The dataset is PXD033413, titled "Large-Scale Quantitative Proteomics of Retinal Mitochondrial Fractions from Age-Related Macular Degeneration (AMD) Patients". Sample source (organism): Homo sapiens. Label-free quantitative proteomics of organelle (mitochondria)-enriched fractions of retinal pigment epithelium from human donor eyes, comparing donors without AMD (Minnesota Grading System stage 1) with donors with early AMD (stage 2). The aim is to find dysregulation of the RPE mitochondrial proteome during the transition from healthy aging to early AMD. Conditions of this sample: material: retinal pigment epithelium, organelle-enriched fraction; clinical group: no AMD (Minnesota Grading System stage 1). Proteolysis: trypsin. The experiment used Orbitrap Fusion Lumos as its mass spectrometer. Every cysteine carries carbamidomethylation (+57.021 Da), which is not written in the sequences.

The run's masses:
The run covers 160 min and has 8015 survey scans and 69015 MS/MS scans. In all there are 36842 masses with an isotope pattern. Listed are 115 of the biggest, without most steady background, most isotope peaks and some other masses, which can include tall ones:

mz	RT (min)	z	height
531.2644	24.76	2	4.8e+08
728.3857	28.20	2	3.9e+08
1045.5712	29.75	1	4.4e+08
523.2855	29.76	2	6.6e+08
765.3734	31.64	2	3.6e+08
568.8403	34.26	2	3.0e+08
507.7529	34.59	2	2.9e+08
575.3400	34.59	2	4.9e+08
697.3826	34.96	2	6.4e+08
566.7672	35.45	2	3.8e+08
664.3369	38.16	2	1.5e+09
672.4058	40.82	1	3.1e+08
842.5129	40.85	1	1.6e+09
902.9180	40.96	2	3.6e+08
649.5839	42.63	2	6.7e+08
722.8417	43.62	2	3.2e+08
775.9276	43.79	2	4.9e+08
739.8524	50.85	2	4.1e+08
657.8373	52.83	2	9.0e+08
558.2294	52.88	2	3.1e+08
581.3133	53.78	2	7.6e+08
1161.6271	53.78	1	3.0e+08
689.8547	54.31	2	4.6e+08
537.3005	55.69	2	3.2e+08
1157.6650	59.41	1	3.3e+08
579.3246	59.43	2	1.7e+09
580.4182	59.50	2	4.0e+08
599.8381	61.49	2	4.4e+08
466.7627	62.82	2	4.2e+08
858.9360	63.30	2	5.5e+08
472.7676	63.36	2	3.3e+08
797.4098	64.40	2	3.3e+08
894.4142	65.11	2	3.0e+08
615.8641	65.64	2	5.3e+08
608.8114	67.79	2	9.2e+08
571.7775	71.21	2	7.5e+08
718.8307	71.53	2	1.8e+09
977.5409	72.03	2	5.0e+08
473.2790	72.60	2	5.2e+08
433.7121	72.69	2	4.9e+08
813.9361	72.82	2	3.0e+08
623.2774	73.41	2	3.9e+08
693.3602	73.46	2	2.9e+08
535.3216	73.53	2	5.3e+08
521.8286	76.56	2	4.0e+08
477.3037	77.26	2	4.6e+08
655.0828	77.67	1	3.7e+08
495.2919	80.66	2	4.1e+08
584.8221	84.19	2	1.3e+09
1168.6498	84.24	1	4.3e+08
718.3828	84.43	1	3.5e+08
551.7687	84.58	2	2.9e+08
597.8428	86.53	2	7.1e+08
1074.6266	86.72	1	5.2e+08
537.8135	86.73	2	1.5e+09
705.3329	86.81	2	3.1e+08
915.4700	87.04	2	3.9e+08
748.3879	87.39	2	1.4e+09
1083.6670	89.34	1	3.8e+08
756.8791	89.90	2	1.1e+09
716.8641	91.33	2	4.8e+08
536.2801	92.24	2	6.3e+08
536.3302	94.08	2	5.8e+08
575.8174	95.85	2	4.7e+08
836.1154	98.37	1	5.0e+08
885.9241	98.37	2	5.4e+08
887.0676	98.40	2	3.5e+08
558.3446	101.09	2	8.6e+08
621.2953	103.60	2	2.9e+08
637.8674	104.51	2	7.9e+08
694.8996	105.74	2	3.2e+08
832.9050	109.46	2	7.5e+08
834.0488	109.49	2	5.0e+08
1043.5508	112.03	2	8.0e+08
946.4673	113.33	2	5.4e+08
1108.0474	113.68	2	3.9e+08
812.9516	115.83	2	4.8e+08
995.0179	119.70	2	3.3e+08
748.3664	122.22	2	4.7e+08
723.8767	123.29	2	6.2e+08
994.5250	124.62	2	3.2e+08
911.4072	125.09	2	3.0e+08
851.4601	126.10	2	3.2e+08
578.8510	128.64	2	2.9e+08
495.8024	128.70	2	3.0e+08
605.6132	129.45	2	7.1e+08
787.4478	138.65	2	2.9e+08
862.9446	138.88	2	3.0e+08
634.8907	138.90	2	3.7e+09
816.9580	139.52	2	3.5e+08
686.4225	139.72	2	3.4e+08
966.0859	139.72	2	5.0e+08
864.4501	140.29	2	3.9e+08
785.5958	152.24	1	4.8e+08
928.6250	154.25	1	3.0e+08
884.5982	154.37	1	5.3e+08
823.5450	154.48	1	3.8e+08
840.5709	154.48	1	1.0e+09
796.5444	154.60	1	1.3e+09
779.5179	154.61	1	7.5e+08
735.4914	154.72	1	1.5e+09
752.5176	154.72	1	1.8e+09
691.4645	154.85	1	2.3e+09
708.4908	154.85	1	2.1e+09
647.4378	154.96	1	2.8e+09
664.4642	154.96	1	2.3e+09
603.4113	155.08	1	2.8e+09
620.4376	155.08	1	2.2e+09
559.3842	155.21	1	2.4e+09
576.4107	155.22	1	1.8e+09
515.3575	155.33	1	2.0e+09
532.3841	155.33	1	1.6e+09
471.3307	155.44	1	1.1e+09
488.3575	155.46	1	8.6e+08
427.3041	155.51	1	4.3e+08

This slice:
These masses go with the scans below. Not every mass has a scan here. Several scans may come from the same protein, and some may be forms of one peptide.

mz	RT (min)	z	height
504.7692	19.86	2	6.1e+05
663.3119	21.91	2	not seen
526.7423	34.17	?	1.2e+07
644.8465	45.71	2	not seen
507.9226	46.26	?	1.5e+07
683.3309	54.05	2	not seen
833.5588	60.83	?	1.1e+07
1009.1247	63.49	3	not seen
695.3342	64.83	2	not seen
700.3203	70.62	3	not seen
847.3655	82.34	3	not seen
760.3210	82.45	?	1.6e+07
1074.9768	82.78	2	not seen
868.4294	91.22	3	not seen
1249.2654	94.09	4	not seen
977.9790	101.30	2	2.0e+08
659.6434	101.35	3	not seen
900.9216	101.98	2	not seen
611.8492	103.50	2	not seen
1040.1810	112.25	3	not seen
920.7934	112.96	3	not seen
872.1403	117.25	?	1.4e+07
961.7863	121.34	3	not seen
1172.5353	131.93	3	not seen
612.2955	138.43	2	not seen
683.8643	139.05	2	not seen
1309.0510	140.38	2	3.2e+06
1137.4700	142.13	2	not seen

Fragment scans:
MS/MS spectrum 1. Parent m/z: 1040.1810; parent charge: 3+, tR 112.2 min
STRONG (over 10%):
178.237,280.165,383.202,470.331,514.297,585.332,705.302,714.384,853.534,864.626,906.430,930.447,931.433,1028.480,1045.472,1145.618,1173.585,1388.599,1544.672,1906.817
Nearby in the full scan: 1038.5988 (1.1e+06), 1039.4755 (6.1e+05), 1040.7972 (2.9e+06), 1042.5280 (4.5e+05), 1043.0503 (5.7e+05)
Best candidate: N[Deamidated]SREYVRPGLPVTFIDEVDSEEAPQAAK
Certainty: 90%
Could also be: n/a
Protein: Taperin (TPRN, Q4KMQ1)
Peak identities:
514.30  y5
585.33  y6 +A
714.38  y7 +E
930.45  y9 +SE
1045.47  y10 +D
1388.60  y13 +DEV
906.43  b7
1173.59  b10 +PGL

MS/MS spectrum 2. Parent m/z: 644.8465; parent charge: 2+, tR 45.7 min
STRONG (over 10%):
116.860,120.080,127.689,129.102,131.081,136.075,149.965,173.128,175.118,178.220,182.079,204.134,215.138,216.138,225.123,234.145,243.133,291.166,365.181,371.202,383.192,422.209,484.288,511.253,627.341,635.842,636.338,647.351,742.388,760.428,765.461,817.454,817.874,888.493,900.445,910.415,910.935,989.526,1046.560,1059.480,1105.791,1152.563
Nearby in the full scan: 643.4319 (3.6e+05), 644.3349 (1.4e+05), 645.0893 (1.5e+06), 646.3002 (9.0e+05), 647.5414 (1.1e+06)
Best candidate: ELGTAGLYLHSK
Certainty: 99%
Could also be: n/a
Protein: Isoform 3 of Microtubule-associated protein 4 (MAP4, P27816-3)
Peak identities:
234.15  y2 +SK
371.20  y3 +H
484.29  y4 +L
647.35  y5 +Y
760.43  y6 +L
817.45  y7 +G
888.49  y8 +A
1046.56  y10 +GT
243.13  b2 +EL
129.10  y1-18
225.12  b2-18
383.19  b4-18
511.25  b6-18
215.14  a2
635.84  precursor-18^2
636.34  precursor-17^2
136.08  imm. Y

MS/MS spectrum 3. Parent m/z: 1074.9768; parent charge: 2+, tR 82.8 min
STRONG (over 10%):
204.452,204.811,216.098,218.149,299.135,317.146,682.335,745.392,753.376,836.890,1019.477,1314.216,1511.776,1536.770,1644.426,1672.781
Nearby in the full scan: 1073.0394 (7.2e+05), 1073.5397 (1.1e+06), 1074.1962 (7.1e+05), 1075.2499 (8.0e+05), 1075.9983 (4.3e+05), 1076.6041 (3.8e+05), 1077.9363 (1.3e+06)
Best candidate: TNTCPADQEIEHAYSDVAK
Certainty: 90%
Could also be: n/a
Protein: Chloride intracellular channel protein 6 (CLIC6, Q96NY7)
Peak identities:
218.15  y2 +AK
682.34  y6
753.38  y7 +A
1019.48  y9 +EH
1672.78  y15
836.89  y15^2
216.10  b2 +TN
317.15  b3 +T
299.14  b3-18

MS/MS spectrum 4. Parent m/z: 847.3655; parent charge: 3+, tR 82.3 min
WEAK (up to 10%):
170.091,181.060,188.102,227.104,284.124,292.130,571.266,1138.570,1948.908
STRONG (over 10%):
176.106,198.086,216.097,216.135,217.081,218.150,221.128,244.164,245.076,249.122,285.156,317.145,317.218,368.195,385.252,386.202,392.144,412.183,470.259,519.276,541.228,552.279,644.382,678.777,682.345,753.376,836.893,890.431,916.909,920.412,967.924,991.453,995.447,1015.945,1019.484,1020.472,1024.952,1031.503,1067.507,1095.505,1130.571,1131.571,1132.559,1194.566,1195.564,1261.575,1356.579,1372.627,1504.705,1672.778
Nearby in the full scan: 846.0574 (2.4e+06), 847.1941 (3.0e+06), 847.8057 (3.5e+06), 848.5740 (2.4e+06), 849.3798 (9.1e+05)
Against scan 3, the neutral mass is about 391.14 Da heavier. Shared peaks include that scan's y2, y6, y7, y9, y15 and y15^2.
Best candidate: DEFTNTCPADQEIEHAYSDVAK
Certainty: 99%
Could also be: n/a
Protein: Chloride intracellular channel protein 6 (CLIC6, Q96NY7)
Peak identities:
218.15  y2 +AK
317.22  y3 +V
519.28  y5 +SD
682.35  y6 +Y
753.38  y7 +A
890.43  y8 +H
1019.48  y9 +E
1132.56  y10 +I
1672.78  y15
836.89  y15^2
916.91  y16^2 +C
245.08  b2 +DE
392.14  b3 +F
1372.63  y12-17
1015.95  y18-17^2
217.08  a2
188.10  internal TN-28
198.09  internal TN-18
216.10  internal TN
221.13  internal FT-28
249.12  internal FT
284.12  internal PAD
317.15  internal TNT
412.18  internal PADQ
541.23  internal PADQE
Probably co-isolated: GINTLVTYDM[Oxidation]VPEPK [z=2] - y2 244.16, b3 285.16, b4 386.20, y4 470.26, y9 1095.51, y10 1194.57

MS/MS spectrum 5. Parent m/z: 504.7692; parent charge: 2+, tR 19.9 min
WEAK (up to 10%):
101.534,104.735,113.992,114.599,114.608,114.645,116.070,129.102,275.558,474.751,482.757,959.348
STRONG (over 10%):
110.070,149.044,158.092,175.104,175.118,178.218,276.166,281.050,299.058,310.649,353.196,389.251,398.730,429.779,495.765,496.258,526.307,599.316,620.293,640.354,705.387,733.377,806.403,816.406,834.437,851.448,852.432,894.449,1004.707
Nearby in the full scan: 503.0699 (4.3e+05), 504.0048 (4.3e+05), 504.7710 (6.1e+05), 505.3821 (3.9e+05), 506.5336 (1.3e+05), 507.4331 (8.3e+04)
Best candidate: PDRNHLTR
Certainty: 99%
Could also be: n/a
Protein: Basigin (BSG, P35613)
Peak identities:
175.12  y1 +R
276.17  y2 +T
389.25  y3 +L
526.31  y4 +H
640.35  y5 +N
398.73  y6^2 +R
620.29  b5
310.65  b5^2
733.38  b6 +L
834.44  b7 +T
158.09  y1-17
894.45  y7-17
816.41  b7-18
495.77  precursor-18^2
496.26  precursor-17^2
110.07  imm. H

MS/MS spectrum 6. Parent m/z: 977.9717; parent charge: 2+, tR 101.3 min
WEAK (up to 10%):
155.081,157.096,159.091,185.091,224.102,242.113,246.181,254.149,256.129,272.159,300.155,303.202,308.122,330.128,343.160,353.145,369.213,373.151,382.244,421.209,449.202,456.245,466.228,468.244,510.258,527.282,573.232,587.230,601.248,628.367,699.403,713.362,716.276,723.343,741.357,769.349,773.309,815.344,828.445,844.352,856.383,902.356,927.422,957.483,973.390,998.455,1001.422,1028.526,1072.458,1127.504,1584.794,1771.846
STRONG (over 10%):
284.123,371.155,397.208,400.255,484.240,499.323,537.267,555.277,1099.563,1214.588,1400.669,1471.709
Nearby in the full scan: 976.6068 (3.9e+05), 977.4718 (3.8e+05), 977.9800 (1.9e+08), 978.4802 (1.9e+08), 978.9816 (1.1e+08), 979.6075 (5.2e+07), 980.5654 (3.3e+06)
Best candidate: SPGELAWDAAEEAEVPGVK
Certainty: 99%
Could also be: n/a
Protein: Chloride intracellular channel protein 6 (CLIC6, Q96NY7)
Peak identities:
246.18  y2 +VK
303.20  y3 +G
400.26  y4 +P
499.32  y5 +V
628.37  y6 +E
699.40  y7 +A
828.45  y8 +E
957.48  y9 +E
1028.53  y10 +A
1099.56  y11 +A
1214.59  y12 +D
1400.67  y13 +W
1471.71  y14 +A
1584.79  y15 +L
185.09  b2 +SP
242.11  b3 +G
371.16  b4 +E
484.24  b5 +L
555.28  b6 +A
741.36  b7 +W
856.38  b8 +D
927.42  b9 +A
998.46  b10 +A
1127.50  b11 +E
382.24  y4-18
224.10  b3-18
353.15  b4-18
466.23  b5-18
537.27  b6-18
723.34  b7-18
157.10  a2
343.16  a4
456.25  a5
527.28  a6
713.36  a7
155.08  internal PG
254.15  internal VPG
284.12  internal PGE
300.16  internal GEL
330.13  internal AEE
373.15  internal AWD
397.21  internal PGEL
468.24  internal PGELA
159.09  imm. W

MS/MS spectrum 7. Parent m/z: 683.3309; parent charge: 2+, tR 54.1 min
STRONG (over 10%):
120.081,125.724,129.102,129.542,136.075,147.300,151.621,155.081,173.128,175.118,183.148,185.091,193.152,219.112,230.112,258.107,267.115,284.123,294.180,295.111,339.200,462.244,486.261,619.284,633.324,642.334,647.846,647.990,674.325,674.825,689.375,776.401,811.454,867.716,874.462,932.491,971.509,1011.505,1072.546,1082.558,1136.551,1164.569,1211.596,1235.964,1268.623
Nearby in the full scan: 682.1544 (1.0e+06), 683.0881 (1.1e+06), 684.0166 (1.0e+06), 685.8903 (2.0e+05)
Best candidate: QTGM[Oxidation]GVSNLWTR
Certainty: 99%
Could also be: n/a
Protein: Organic anion transporter 3 (SLC22A8, Q8TCC7)
Peak identities:
175.12  y1 +R
462.24  y3 +WT
689.38  y5 +NL
776.40  y6 +S
932.49  y8 +GV
1136.55  y10 +GM[Oxidation]
230.11  b2 +QT
1072.55  y10-64
674.33  precursor-18^2
674.83  precursor-18^2 isotope

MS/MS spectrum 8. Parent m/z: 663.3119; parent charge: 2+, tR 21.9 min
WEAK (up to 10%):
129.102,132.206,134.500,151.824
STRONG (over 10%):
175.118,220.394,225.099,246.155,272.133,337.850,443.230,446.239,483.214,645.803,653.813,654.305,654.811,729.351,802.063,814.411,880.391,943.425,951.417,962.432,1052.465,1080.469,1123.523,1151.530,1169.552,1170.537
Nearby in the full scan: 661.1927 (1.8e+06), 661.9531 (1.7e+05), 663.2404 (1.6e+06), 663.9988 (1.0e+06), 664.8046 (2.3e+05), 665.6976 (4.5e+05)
Best candidate: GGGGPDRGPEAEAR
Certainty: 99%
Could also be: n/a
Protein: Chloride intracellular channel protein 6 (CLIC6, Q96NY7)
Peak identities:
175.12  y1 +R
246.16  y2 +A
446.24  y4 +AE
729.35  y7 +GPE
443.23  y8^2 +R
654.31  b8
880.39  b10 +PE
951.42  b11 +A
1080.47  b12 +E
654.81  precursor-17^2
272.13  internal DR

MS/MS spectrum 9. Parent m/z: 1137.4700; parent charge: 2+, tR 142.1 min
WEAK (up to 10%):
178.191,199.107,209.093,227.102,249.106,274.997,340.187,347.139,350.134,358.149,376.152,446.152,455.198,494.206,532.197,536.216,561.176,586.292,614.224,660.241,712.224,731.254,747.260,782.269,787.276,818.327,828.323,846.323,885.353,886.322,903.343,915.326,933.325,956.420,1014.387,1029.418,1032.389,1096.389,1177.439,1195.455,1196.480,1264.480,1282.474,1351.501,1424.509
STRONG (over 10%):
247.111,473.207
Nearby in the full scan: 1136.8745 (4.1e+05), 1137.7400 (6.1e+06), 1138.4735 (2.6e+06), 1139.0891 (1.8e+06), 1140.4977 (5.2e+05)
Best candidate: VDSDDQWGEYSCVFLPEPM
Certainty: 99%
Could also be: n/a
Protein: Basigin (BSG, P35613)
Peak identities:
247.11  y2 +PM
376.15  y3 +E
473.21  y4 +P
586.29  y5 +L
532.20  b5
660.24  b6 +Q
846.32  b7 +W
903.34  b8 +G
1032.39  b9 +E
1195.46  b10 +Y
1282.47  b11 +S
358.15  y3-18
455.20  y4-18
828.32  b7-18
885.35  b8-18
886.32  b8-17
1014.39  b9-18
1177.44  b10-18
1264.48  b11-18
1424.51  b12-18
818.33  a7
199.11  internal PE-28
209.09  internal PE-18
227.10  internal PE
340.19  internal LPE
347.14  internal SCV
350.13  internal GEY
446.15  internal SDDQ
494.21  internal SCVF
536.22  internal WGEY

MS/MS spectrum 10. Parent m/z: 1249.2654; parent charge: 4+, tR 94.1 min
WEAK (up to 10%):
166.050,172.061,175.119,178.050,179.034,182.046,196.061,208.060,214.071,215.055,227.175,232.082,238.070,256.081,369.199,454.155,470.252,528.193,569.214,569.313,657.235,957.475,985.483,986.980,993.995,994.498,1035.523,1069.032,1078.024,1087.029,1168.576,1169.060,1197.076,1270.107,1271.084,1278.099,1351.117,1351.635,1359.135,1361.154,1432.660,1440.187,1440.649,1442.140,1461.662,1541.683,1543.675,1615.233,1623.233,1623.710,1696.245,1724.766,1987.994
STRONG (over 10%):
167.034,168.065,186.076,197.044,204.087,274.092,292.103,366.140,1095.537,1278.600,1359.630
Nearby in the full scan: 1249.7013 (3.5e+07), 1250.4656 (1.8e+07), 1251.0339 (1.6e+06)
Best candidate: ILLTCSLN[Glycan:HexNAc5Hex6Fuc1NeuAc3]DSATEVTGHR
Certainty: 90%
Could also be: n/a
Protein: Basigin (BSG, P35613)
Peak identities:
175.12  y1 +R
369.20  y3 +GH
470.25  y4 +T
569.31  y5 +V
957.48  y9
227.18  b2 +IL
168.07  oxonium HexNAc-2H2O
186.08  oxonium HexNAc-H2O
204.09  oxonium HexNAc
274.09  oxonium NeuAc-H2O
292.10  oxonium NeuAc
366.14  oxonium HexHexNAc
528.19  oxonium Hex2HexNAc
657.24  oxonium HexHexNAcNeuAc
994.00  Y0^2
1095.54  Y1^2
1168.58  Y1+Fuc^2
1197.08  Y2^2
1270.11  Y2+Fuc^2
1278.10  Y3^2
1359.14  Y4^2
994.50  Y0^2 isotope
1278.60  Y3^2 isotope
1359.63  Y4^2 isotope

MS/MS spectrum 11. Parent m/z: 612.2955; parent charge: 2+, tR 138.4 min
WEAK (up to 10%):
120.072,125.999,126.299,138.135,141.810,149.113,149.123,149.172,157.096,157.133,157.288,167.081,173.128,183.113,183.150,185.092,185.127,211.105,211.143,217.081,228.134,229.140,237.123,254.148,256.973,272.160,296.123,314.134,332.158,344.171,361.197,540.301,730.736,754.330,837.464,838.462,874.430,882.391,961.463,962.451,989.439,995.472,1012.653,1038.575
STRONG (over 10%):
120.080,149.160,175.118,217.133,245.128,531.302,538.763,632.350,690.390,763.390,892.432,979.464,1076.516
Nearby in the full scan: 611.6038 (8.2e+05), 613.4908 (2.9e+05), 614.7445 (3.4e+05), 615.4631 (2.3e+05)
Best candidate: FPSEMTGIWR
Certainty: 99%
Could also be: n/a
Protein: Chloride intracellular channel protein 6 (CLIC6, Q96NY7)
Peak identities:
175.12  y1 +R
361.20  y2 +W
531.30  y4 +GI
632.35  y5 +T
763.39  y6 +M
892.43  y7 +E
979.46  y8 +S
1076.52  y9 +P
538.76  y9^2
245.13  b2 +FP
332.16  b3 +S
344.17  y2-17
217.13  a2
157.10  internal PS-28
167.08  internal PS-18
185.09  internal PS
217.08  internal SE
254.15  internal TGI-18
272.16  internal TGI
296.12  internal PSE-18
314.13  internal PSE
120.08  imm. F

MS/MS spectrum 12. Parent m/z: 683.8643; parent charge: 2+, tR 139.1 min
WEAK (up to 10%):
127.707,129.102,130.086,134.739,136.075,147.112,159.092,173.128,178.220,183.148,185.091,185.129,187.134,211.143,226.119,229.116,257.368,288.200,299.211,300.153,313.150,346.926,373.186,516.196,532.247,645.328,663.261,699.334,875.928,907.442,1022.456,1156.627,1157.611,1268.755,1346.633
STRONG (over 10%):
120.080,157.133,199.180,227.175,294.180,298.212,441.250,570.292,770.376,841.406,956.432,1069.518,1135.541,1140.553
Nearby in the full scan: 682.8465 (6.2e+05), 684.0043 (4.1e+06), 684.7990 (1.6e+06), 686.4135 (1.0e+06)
Best candidate: LIALDAAEEFFK
Certainty: 99%
Could also be: n/a
Protein: Melanoregulin (MREG, Q8N565)
Peak identities:
147.11  y1 +K
294.18  y2 +F
441.25  y3 +F
570.29  y4 +E
699.33  y5 +E
770.38  y6 +A
841.41  y7 +A
956.43  y8 +D
1069.52  y9 +L
1140.55  y10 +A
227.18  b2 +LI
298.21  b3 +A
129.10  y1-18
130.09  y1-17
199.18  a2
157.13  internal IA-28
185.13  internal IA
229.12  internal LD
300.15  internal ALD
120.08  imm. F

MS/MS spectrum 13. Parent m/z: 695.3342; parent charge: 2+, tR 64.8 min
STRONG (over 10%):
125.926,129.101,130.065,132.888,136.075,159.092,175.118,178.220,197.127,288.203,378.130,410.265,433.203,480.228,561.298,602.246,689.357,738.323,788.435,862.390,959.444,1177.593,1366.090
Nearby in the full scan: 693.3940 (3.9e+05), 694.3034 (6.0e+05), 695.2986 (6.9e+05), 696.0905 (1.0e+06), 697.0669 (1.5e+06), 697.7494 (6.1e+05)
Best candidate: [Gln->pyro-Glu]-QLFDDVQKEER
Certainty: 99%
Could also be: n/a
Protein: Unconventional myosin-Vc (MYO5C, Q9NQX4)
Peak identities:
175.12  y1 +R
433.20  y3 +EE
561.30  y4 +K
689.36  y5 +Q
602.25  b5
197.13  a2
378.13  internal FDD

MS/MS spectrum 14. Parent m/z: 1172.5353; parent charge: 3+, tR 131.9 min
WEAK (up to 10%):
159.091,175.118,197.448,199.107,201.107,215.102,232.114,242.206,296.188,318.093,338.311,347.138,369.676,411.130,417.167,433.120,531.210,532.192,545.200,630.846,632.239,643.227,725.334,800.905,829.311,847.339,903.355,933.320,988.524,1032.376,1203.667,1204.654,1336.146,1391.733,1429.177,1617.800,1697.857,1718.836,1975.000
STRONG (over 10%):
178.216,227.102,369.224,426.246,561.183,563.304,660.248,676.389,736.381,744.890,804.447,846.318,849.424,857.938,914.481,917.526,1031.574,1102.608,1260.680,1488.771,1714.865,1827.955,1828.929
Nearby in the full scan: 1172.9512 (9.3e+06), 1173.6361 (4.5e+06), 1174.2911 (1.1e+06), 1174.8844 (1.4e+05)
Against scan 9, the neutral mass is about 1241.66 Da heavier. Recurring here: that scan's b5, b6, b7, b8 and b9. Shifted by that mass: that scan's y2 to 1488.77 (y14 here), y3 to 1617.80 (y15 here), y4 to 1714.87 (y16 here), y5 to 1827.96 (y17 here).
Best candidate: VDSDDQWGEYSCVFLPEPMGTANIQLHGPPR
Certainty: 99%
Could also be: n/a
Protein: Basigin (BSG, P35613)
Peak identities:
175.12  y1 +R
369.22  y3 +PP
426.25  y4 +G
563.30  y5 +H
676.39  y6 +L
804.45  y7 +Q
917.53  y8 +I
1031.57  y9 +N
1102.61  y10 +A
1203.67  y11 +T
1260.68  y12 +G
630.85  y12^2
1391.73  y13 +M
1488.77  y14 +P
744.89  y14^2
1617.80  y15 +E
1714.87  y16 +P
857.94  y16^2
1827.96  y17 +L
914.48  y17^2
1975.00  y18 +F
215.10  b2 +VD
417.17  b4 +SD
532.19  b5 +D
660.25  b6 +Q
846.32  b7 +W
903.36  b8 +G
1032.38  b9 +E
736.38  y14-17^2
800.91  y15-17^2
1697.86  y16-17
849.42  y16-17^2
643.23  b6-17
829.31  b7-17
199.11  internal PE-28
227.10  internal PE
318.09  internal DSD
347.14  internal SCV
411.13  internal YSC
433.12  internal DSDD
545.20  internal DDQW
159.09  imm. W

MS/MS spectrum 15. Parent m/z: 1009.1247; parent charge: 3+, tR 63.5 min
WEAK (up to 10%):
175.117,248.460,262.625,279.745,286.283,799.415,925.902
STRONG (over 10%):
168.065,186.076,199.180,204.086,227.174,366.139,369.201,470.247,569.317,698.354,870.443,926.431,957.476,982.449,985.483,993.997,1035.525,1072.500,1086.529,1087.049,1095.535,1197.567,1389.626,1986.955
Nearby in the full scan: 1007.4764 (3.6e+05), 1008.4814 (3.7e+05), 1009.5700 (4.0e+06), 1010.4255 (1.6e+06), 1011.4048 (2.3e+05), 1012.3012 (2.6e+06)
Best candidate: ILLTCSLNDSATEVTGHR plus an N-glycan near 1038 Da; its composition is open
Certainty: 90%
Could also be: n/a
Protein: Basigin (BSG, P35613)
Peak identities:
175.12  y1 +R
369.20  y3 +GH
470.25  y4 +T
569.32  y5 +V
698.35  y6 +E
799.42  y7 +T
870.44  y8 +A
957.48  y9 +S
1072.50  y10 +D
227.17  b2 +IL
199.18  a2
168.07  oxonium HexNAc-2H2O
186.08  oxonium HexNAc-H2O
204.09  oxonium HexNAc
366.14  oxonium HexHexNAc
994.00  Y0^2
1095.54  Y1^2

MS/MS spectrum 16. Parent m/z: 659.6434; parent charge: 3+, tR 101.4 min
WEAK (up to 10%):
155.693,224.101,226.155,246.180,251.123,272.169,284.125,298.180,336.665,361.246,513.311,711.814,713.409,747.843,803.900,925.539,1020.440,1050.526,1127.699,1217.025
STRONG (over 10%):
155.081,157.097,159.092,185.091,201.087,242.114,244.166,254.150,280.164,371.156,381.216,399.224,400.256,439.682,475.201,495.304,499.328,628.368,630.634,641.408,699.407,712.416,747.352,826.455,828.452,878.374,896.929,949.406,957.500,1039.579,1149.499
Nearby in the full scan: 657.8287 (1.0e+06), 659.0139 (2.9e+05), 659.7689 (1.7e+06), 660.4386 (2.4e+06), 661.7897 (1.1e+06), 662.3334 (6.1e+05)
Relative to scan 6, this peptide measures about 21.98 Da heavier. Recurring here: that scan's b4, y2, y4, y5, y6, y7, y8 and y9. Moved by the same mass: that scan's b8 to 878.37, b9 to 949.41, b10 to 1020.44, b11 to 1149.50.
Best candidate: SPGELAWDAAEEAEVPGVK + a sodium ion in place of a proton (+21.982 Da) (site open)
Certainty: 90%
Could also be: n/a
Protein: Chloride intracellular channel protein 6 (CLIC6, Q96NY7)
Peak identities:
246.18  y2 +VK
400.26  y4 +PG
499.33  y5 +V
628.37  y6 +E
699.41  y7 +A
828.45  y8 +E
957.50  y9 +E
747.35  y14^2
803.90  y15^2 +L
896.93  y17^2 +GE
630.63  y18^3 +P
185.09  b2 +SP
242.11  b3 +G
371.16  b4 +E
878.37  b8
949.41  b9 +A
1020.44  b10 +A
1149.50  b11 +E
224.10  b3-18
157.10  a2
155.08  internal PG
201.09  internal AE
254.15  internal VPG
284.13  internal PGE
159.09  imm. W

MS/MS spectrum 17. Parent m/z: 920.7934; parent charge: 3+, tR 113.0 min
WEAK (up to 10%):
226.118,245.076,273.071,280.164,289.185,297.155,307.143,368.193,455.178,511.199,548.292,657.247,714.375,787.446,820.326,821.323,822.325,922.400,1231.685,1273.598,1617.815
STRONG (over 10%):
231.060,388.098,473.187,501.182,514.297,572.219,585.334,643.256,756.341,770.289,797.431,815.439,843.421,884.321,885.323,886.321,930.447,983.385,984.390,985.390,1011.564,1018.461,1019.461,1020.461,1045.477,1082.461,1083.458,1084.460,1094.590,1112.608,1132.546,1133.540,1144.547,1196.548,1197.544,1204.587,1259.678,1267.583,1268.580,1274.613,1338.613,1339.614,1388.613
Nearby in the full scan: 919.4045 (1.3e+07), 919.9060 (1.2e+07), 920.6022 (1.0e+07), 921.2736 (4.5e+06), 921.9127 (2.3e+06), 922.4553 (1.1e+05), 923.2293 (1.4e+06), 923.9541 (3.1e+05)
Against scan 1, this peptide measures about 358.16 Da lighter. Shared peaks include scan 1's y5, y6, y7, y9, y10 and y13. Shifted by that mass: scan 1's b10 to 815.44 (b7 here).
Best candidate: EYVRPGLPVTFIDEVDSEEAPQAAK
Certainty: 99%
Could also be: n/a
Protein: Taperin (TPRN, Q4KMQ1)
Peak identities:
289.19  y3 +AAK
514.30  y5 +PQ
585.33  y6 +A
714.38  y7 +E
843.42  y8 +E
930.45  y9 +S
1045.48  y10 +D
1144.55  y11 +V
1273.60  y12 +E
1388.61  y13 +D
815.44  b7
1011.56  b9 +PV
1112.61  b10 +T
1259.68  b11 +F
797.43  b7-18
1094.59  b10-18
787.45  a7
1231.69  a11
297.16  internal APQ
368.19  internal APQA

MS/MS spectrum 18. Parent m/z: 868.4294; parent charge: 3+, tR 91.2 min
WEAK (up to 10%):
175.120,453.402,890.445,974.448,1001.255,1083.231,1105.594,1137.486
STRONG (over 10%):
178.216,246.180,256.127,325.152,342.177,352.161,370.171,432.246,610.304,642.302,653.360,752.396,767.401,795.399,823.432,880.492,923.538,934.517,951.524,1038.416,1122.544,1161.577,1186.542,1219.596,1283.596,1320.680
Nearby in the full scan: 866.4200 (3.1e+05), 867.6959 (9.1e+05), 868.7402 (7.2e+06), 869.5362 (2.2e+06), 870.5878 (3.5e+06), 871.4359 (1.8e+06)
Best candidate: KPADLQNLAPGTNPPFM[Oxidation]TFDGEVK
Certainty: 90%
Could also be: n/a
Protein: Chloride intracellular channel protein 6 (CLIC6, Q96NY7)
Peak identities:
246.18  y2 +VK
432.25  y4 +GE
795.40  y7 +TFD
1186.54  y10 +PFM[Oxidation]
1283.60  y11 +P
642.30  y11^2
653.36  b6
767.40  b7 +N
880.49  b8 +L
951.52  b9 +A
1105.59  b11 +PG
1320.68  b13 +TN
1122.54  y10-64
1219.60  y11-64
610.30  y11-64^2
256.13  internal PGT
370.17  internal PGTN

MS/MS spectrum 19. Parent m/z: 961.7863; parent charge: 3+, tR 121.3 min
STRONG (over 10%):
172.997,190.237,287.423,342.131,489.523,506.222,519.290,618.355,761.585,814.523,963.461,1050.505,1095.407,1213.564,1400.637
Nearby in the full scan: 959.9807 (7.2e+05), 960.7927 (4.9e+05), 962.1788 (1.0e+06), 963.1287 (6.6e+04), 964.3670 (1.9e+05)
Best candidate: LDNYLNSPLPDEIDAYSTEDVTVSGR
Certainty: 60%
Could also be: n/a
Protein: Chloride intracellular channel protein 6 (CLIC6, Q96NY7), if the peptide is right
Peak identities:
519.29  y5
618.36  y6 +V
963.46  y9 +TED
1050.51  y10 +S
1213.56  y11 +Y
506.22  b4
342.13  internal PDE

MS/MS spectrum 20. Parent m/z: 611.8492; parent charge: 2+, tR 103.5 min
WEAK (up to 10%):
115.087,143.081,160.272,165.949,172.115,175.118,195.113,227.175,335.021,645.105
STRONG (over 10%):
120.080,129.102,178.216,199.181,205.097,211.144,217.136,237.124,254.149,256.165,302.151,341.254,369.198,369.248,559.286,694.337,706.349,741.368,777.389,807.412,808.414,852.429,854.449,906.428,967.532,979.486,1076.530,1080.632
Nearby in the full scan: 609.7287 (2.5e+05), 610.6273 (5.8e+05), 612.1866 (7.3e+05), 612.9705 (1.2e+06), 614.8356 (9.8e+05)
Best candidate: AALIIQQYFR
Certainty: 99%
Could also be: n/a
Protein: Unconventional myosin-Vc (MYO5C, Q9NQX4)
Peak identities:
175.12  y1 +R
741.37  y5
854.45  y6 +I
967.53  y7 +I
143.08  b2 +AA
256.17  b3 +L
369.25  b4 +I
115.09  a2
341.25  a4
120.08  imm. F

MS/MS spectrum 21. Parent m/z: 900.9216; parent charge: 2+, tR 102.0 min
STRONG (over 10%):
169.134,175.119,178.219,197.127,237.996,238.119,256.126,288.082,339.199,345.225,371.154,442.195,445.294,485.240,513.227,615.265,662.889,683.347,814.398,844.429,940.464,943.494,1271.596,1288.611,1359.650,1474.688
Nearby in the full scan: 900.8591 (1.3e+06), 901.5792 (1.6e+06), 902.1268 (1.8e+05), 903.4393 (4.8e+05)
Best candidate: APSADAPMFVMGVNHEK
Certainty: 90%
Could also be: n/a
Protein: Glyceraldehyde-3-phosphate dehydrogenase (GAPDH, P04406)
Peak identities:
683.35  y6
814.40  y7 +M
1288.61  y11
1359.65  y12 +A
1474.69  y13 +D
256.13  b3 +APS
442.20  b5 +AD
513.23  b6 +A
1271.60  y11-17
238.12  b3-18
371.15  internal PSAD

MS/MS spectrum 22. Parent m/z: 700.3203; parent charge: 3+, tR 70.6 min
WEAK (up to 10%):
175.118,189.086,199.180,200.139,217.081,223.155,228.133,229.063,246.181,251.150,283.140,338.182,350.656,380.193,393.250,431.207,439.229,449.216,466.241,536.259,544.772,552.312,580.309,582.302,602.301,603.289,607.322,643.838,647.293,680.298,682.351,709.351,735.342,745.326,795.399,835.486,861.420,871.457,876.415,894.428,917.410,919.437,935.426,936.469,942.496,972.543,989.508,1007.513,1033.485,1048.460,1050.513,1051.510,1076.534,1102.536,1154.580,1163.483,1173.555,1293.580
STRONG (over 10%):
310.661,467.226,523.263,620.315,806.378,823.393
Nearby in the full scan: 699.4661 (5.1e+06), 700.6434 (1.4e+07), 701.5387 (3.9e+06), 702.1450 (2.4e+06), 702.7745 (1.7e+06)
Best candidate: no reliable match

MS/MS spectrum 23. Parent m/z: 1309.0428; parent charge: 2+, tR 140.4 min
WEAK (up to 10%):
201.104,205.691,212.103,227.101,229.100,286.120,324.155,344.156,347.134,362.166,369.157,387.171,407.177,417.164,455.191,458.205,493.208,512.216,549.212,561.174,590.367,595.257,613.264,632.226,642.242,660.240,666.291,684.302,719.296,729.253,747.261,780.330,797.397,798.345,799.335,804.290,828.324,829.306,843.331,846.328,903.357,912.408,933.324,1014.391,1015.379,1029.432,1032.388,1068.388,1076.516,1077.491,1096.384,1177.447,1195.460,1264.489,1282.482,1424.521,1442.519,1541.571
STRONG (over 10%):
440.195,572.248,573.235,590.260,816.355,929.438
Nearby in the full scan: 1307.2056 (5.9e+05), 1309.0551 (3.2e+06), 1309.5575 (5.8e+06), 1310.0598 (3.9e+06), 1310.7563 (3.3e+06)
Compared with scan 9, this peptide measures about 343.15 Da heavier. Shared peaks include that scan's b6, b7, b8, b9, b10 and b11. Shifted by that mass: that scan's y2 to 590.26 (y6 here), y3 to 719.30 (y7 here), y4 to 816.36 (y8 here), y5 to 929.44 (y9 here).
Best candidate: VDSDDQWGEYSCVFLPEPMGTAN
Certainty: 99%
Could also be: n/a
Protein: Basigin (BSG, P35613)
Peak identities:
362.17  y4
493.21  y5 +M
590.26  y6 +P
719.30  y7 +E
816.36  y8 +P
929.44  y9 +L
1076.52  y10 +F
417.16  b4
660.24  b6 +DQ
846.33  b7 +W
903.36  b8 +G
1032.39  b9 +E
1195.46  b10 +Y
1282.48  b11 +S
1442.52  b12 +C
1541.57  b13 +V
344.16  y4-18
572.25  y6-18
573.24  y6-17
798.35  y8-18
799.34  y8-17
912.41  y9-17
642.24  b6-18
828.32  b7-18
829.31  b7-17
1014.39  b9-18
1015.38  b9-17
1177.45  b10-18
1264.49  b11-18
1424.52  b12-18
201.10  internal PM-28
227.10  internal PE
229.10  internal PM
286.12  internal PMG
324.16  internal PEP
387.17  internal PMGT
407.18  internal CVF
458.21  internal PMGTA
512.22  internal PEPMG
613.26  internal PEPMGT

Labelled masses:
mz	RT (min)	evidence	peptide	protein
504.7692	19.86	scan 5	PDRNHLTR	BSG
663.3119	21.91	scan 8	GGGGPDRGPEAEAR	CLIC6
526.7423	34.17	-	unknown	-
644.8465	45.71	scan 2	ELGTAGLYLHSK	MAP4
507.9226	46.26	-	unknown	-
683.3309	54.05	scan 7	QTGM[Oxidation]GVSNLWTR	SLC22A8
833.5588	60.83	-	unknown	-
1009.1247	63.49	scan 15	ILLTCSLNDSATEVTGHR plus an N-glycan near 1038 Da; its composition is open	BSG
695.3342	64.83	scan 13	[Gln->pyro-Glu]-QLFDDVQKEER	MYO5C
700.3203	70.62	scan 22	unknown	-
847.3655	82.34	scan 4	DEFTNTCPADQEIEHAYSDVAK	CLIC6
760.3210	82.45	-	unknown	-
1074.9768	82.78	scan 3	TNTCPADQEIEHAYSDVAK	CLIC6
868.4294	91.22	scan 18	KPADLQNLAPGTNPPFM[Oxidation]TFDGEVK	CLIC6
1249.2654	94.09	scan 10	ILLTCSLN[Glycan:HexNAc5Hex6Fuc1NeuAc3]DSATEVTGHR	BSG
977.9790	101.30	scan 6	SPGELAWDAAEEAEVPGVK	CLIC6
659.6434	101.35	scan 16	SPGELAWDAAEEAEVPGVK, carrying a sodium ion in place of a proton (+21.982 Da) at an undetermined site	CLIC6
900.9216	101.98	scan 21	APSADAPMFVMGVNHEK	GAPDH
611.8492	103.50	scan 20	AALIIQQYFR	MYO5C
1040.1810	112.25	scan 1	N[Deamidated]SREYVRPGLPVTFIDEVDSEEAPQAAK	TPRN
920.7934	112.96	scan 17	EYVRPGLPVTFIDEVDSEEAPQAAK	TPRN
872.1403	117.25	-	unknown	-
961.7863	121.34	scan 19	LDNYLNSPLPDEIDAYSTEDVTVSGR (uncertain)	CLIC6, if the peptide is right
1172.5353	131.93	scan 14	VDSDDQWGEYSCVFLPEPMGTANIQLHGPPR	BSG
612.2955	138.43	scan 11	FPSEMTGIWR	CLIC6
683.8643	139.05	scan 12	LIALDAAEEFFK	MREG
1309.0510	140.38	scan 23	VDSDDQWGEYSCVFLPEPMGTAN	BSG
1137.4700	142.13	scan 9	VDSDDQWGEYSCVFLPEPM	BSG

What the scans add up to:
- Scans 1 and 17: 2 peptides of Taperin (TPRN, Q4KMQ1). These scans cover residues 444-471 of its 711 residues.
- Scans 3, 4, 6, 8, 11, 16 and 18: 6 peptides of Chloride intracellular channel protein 6 (CLIC6, Q96NY7). These scans cover residues 61-74, 322-340, 514-537, 662-671 and 680-701 of its 704 residues. Scan 19 may belong here too.
- Scans 5, 9, 10, 14, 15 and 23: 5 peptides of Basigin (BSG, P35613). These scans cover residues 114-121, 153-170 and 192-222 of its 385 residues.
- Scans 13 and 20: 2 peptides of Unconventional myosin-Vc (MYO5C, Q9NQX4). These scans cover residues 782-791 and 996-1006 of its 1742 residues.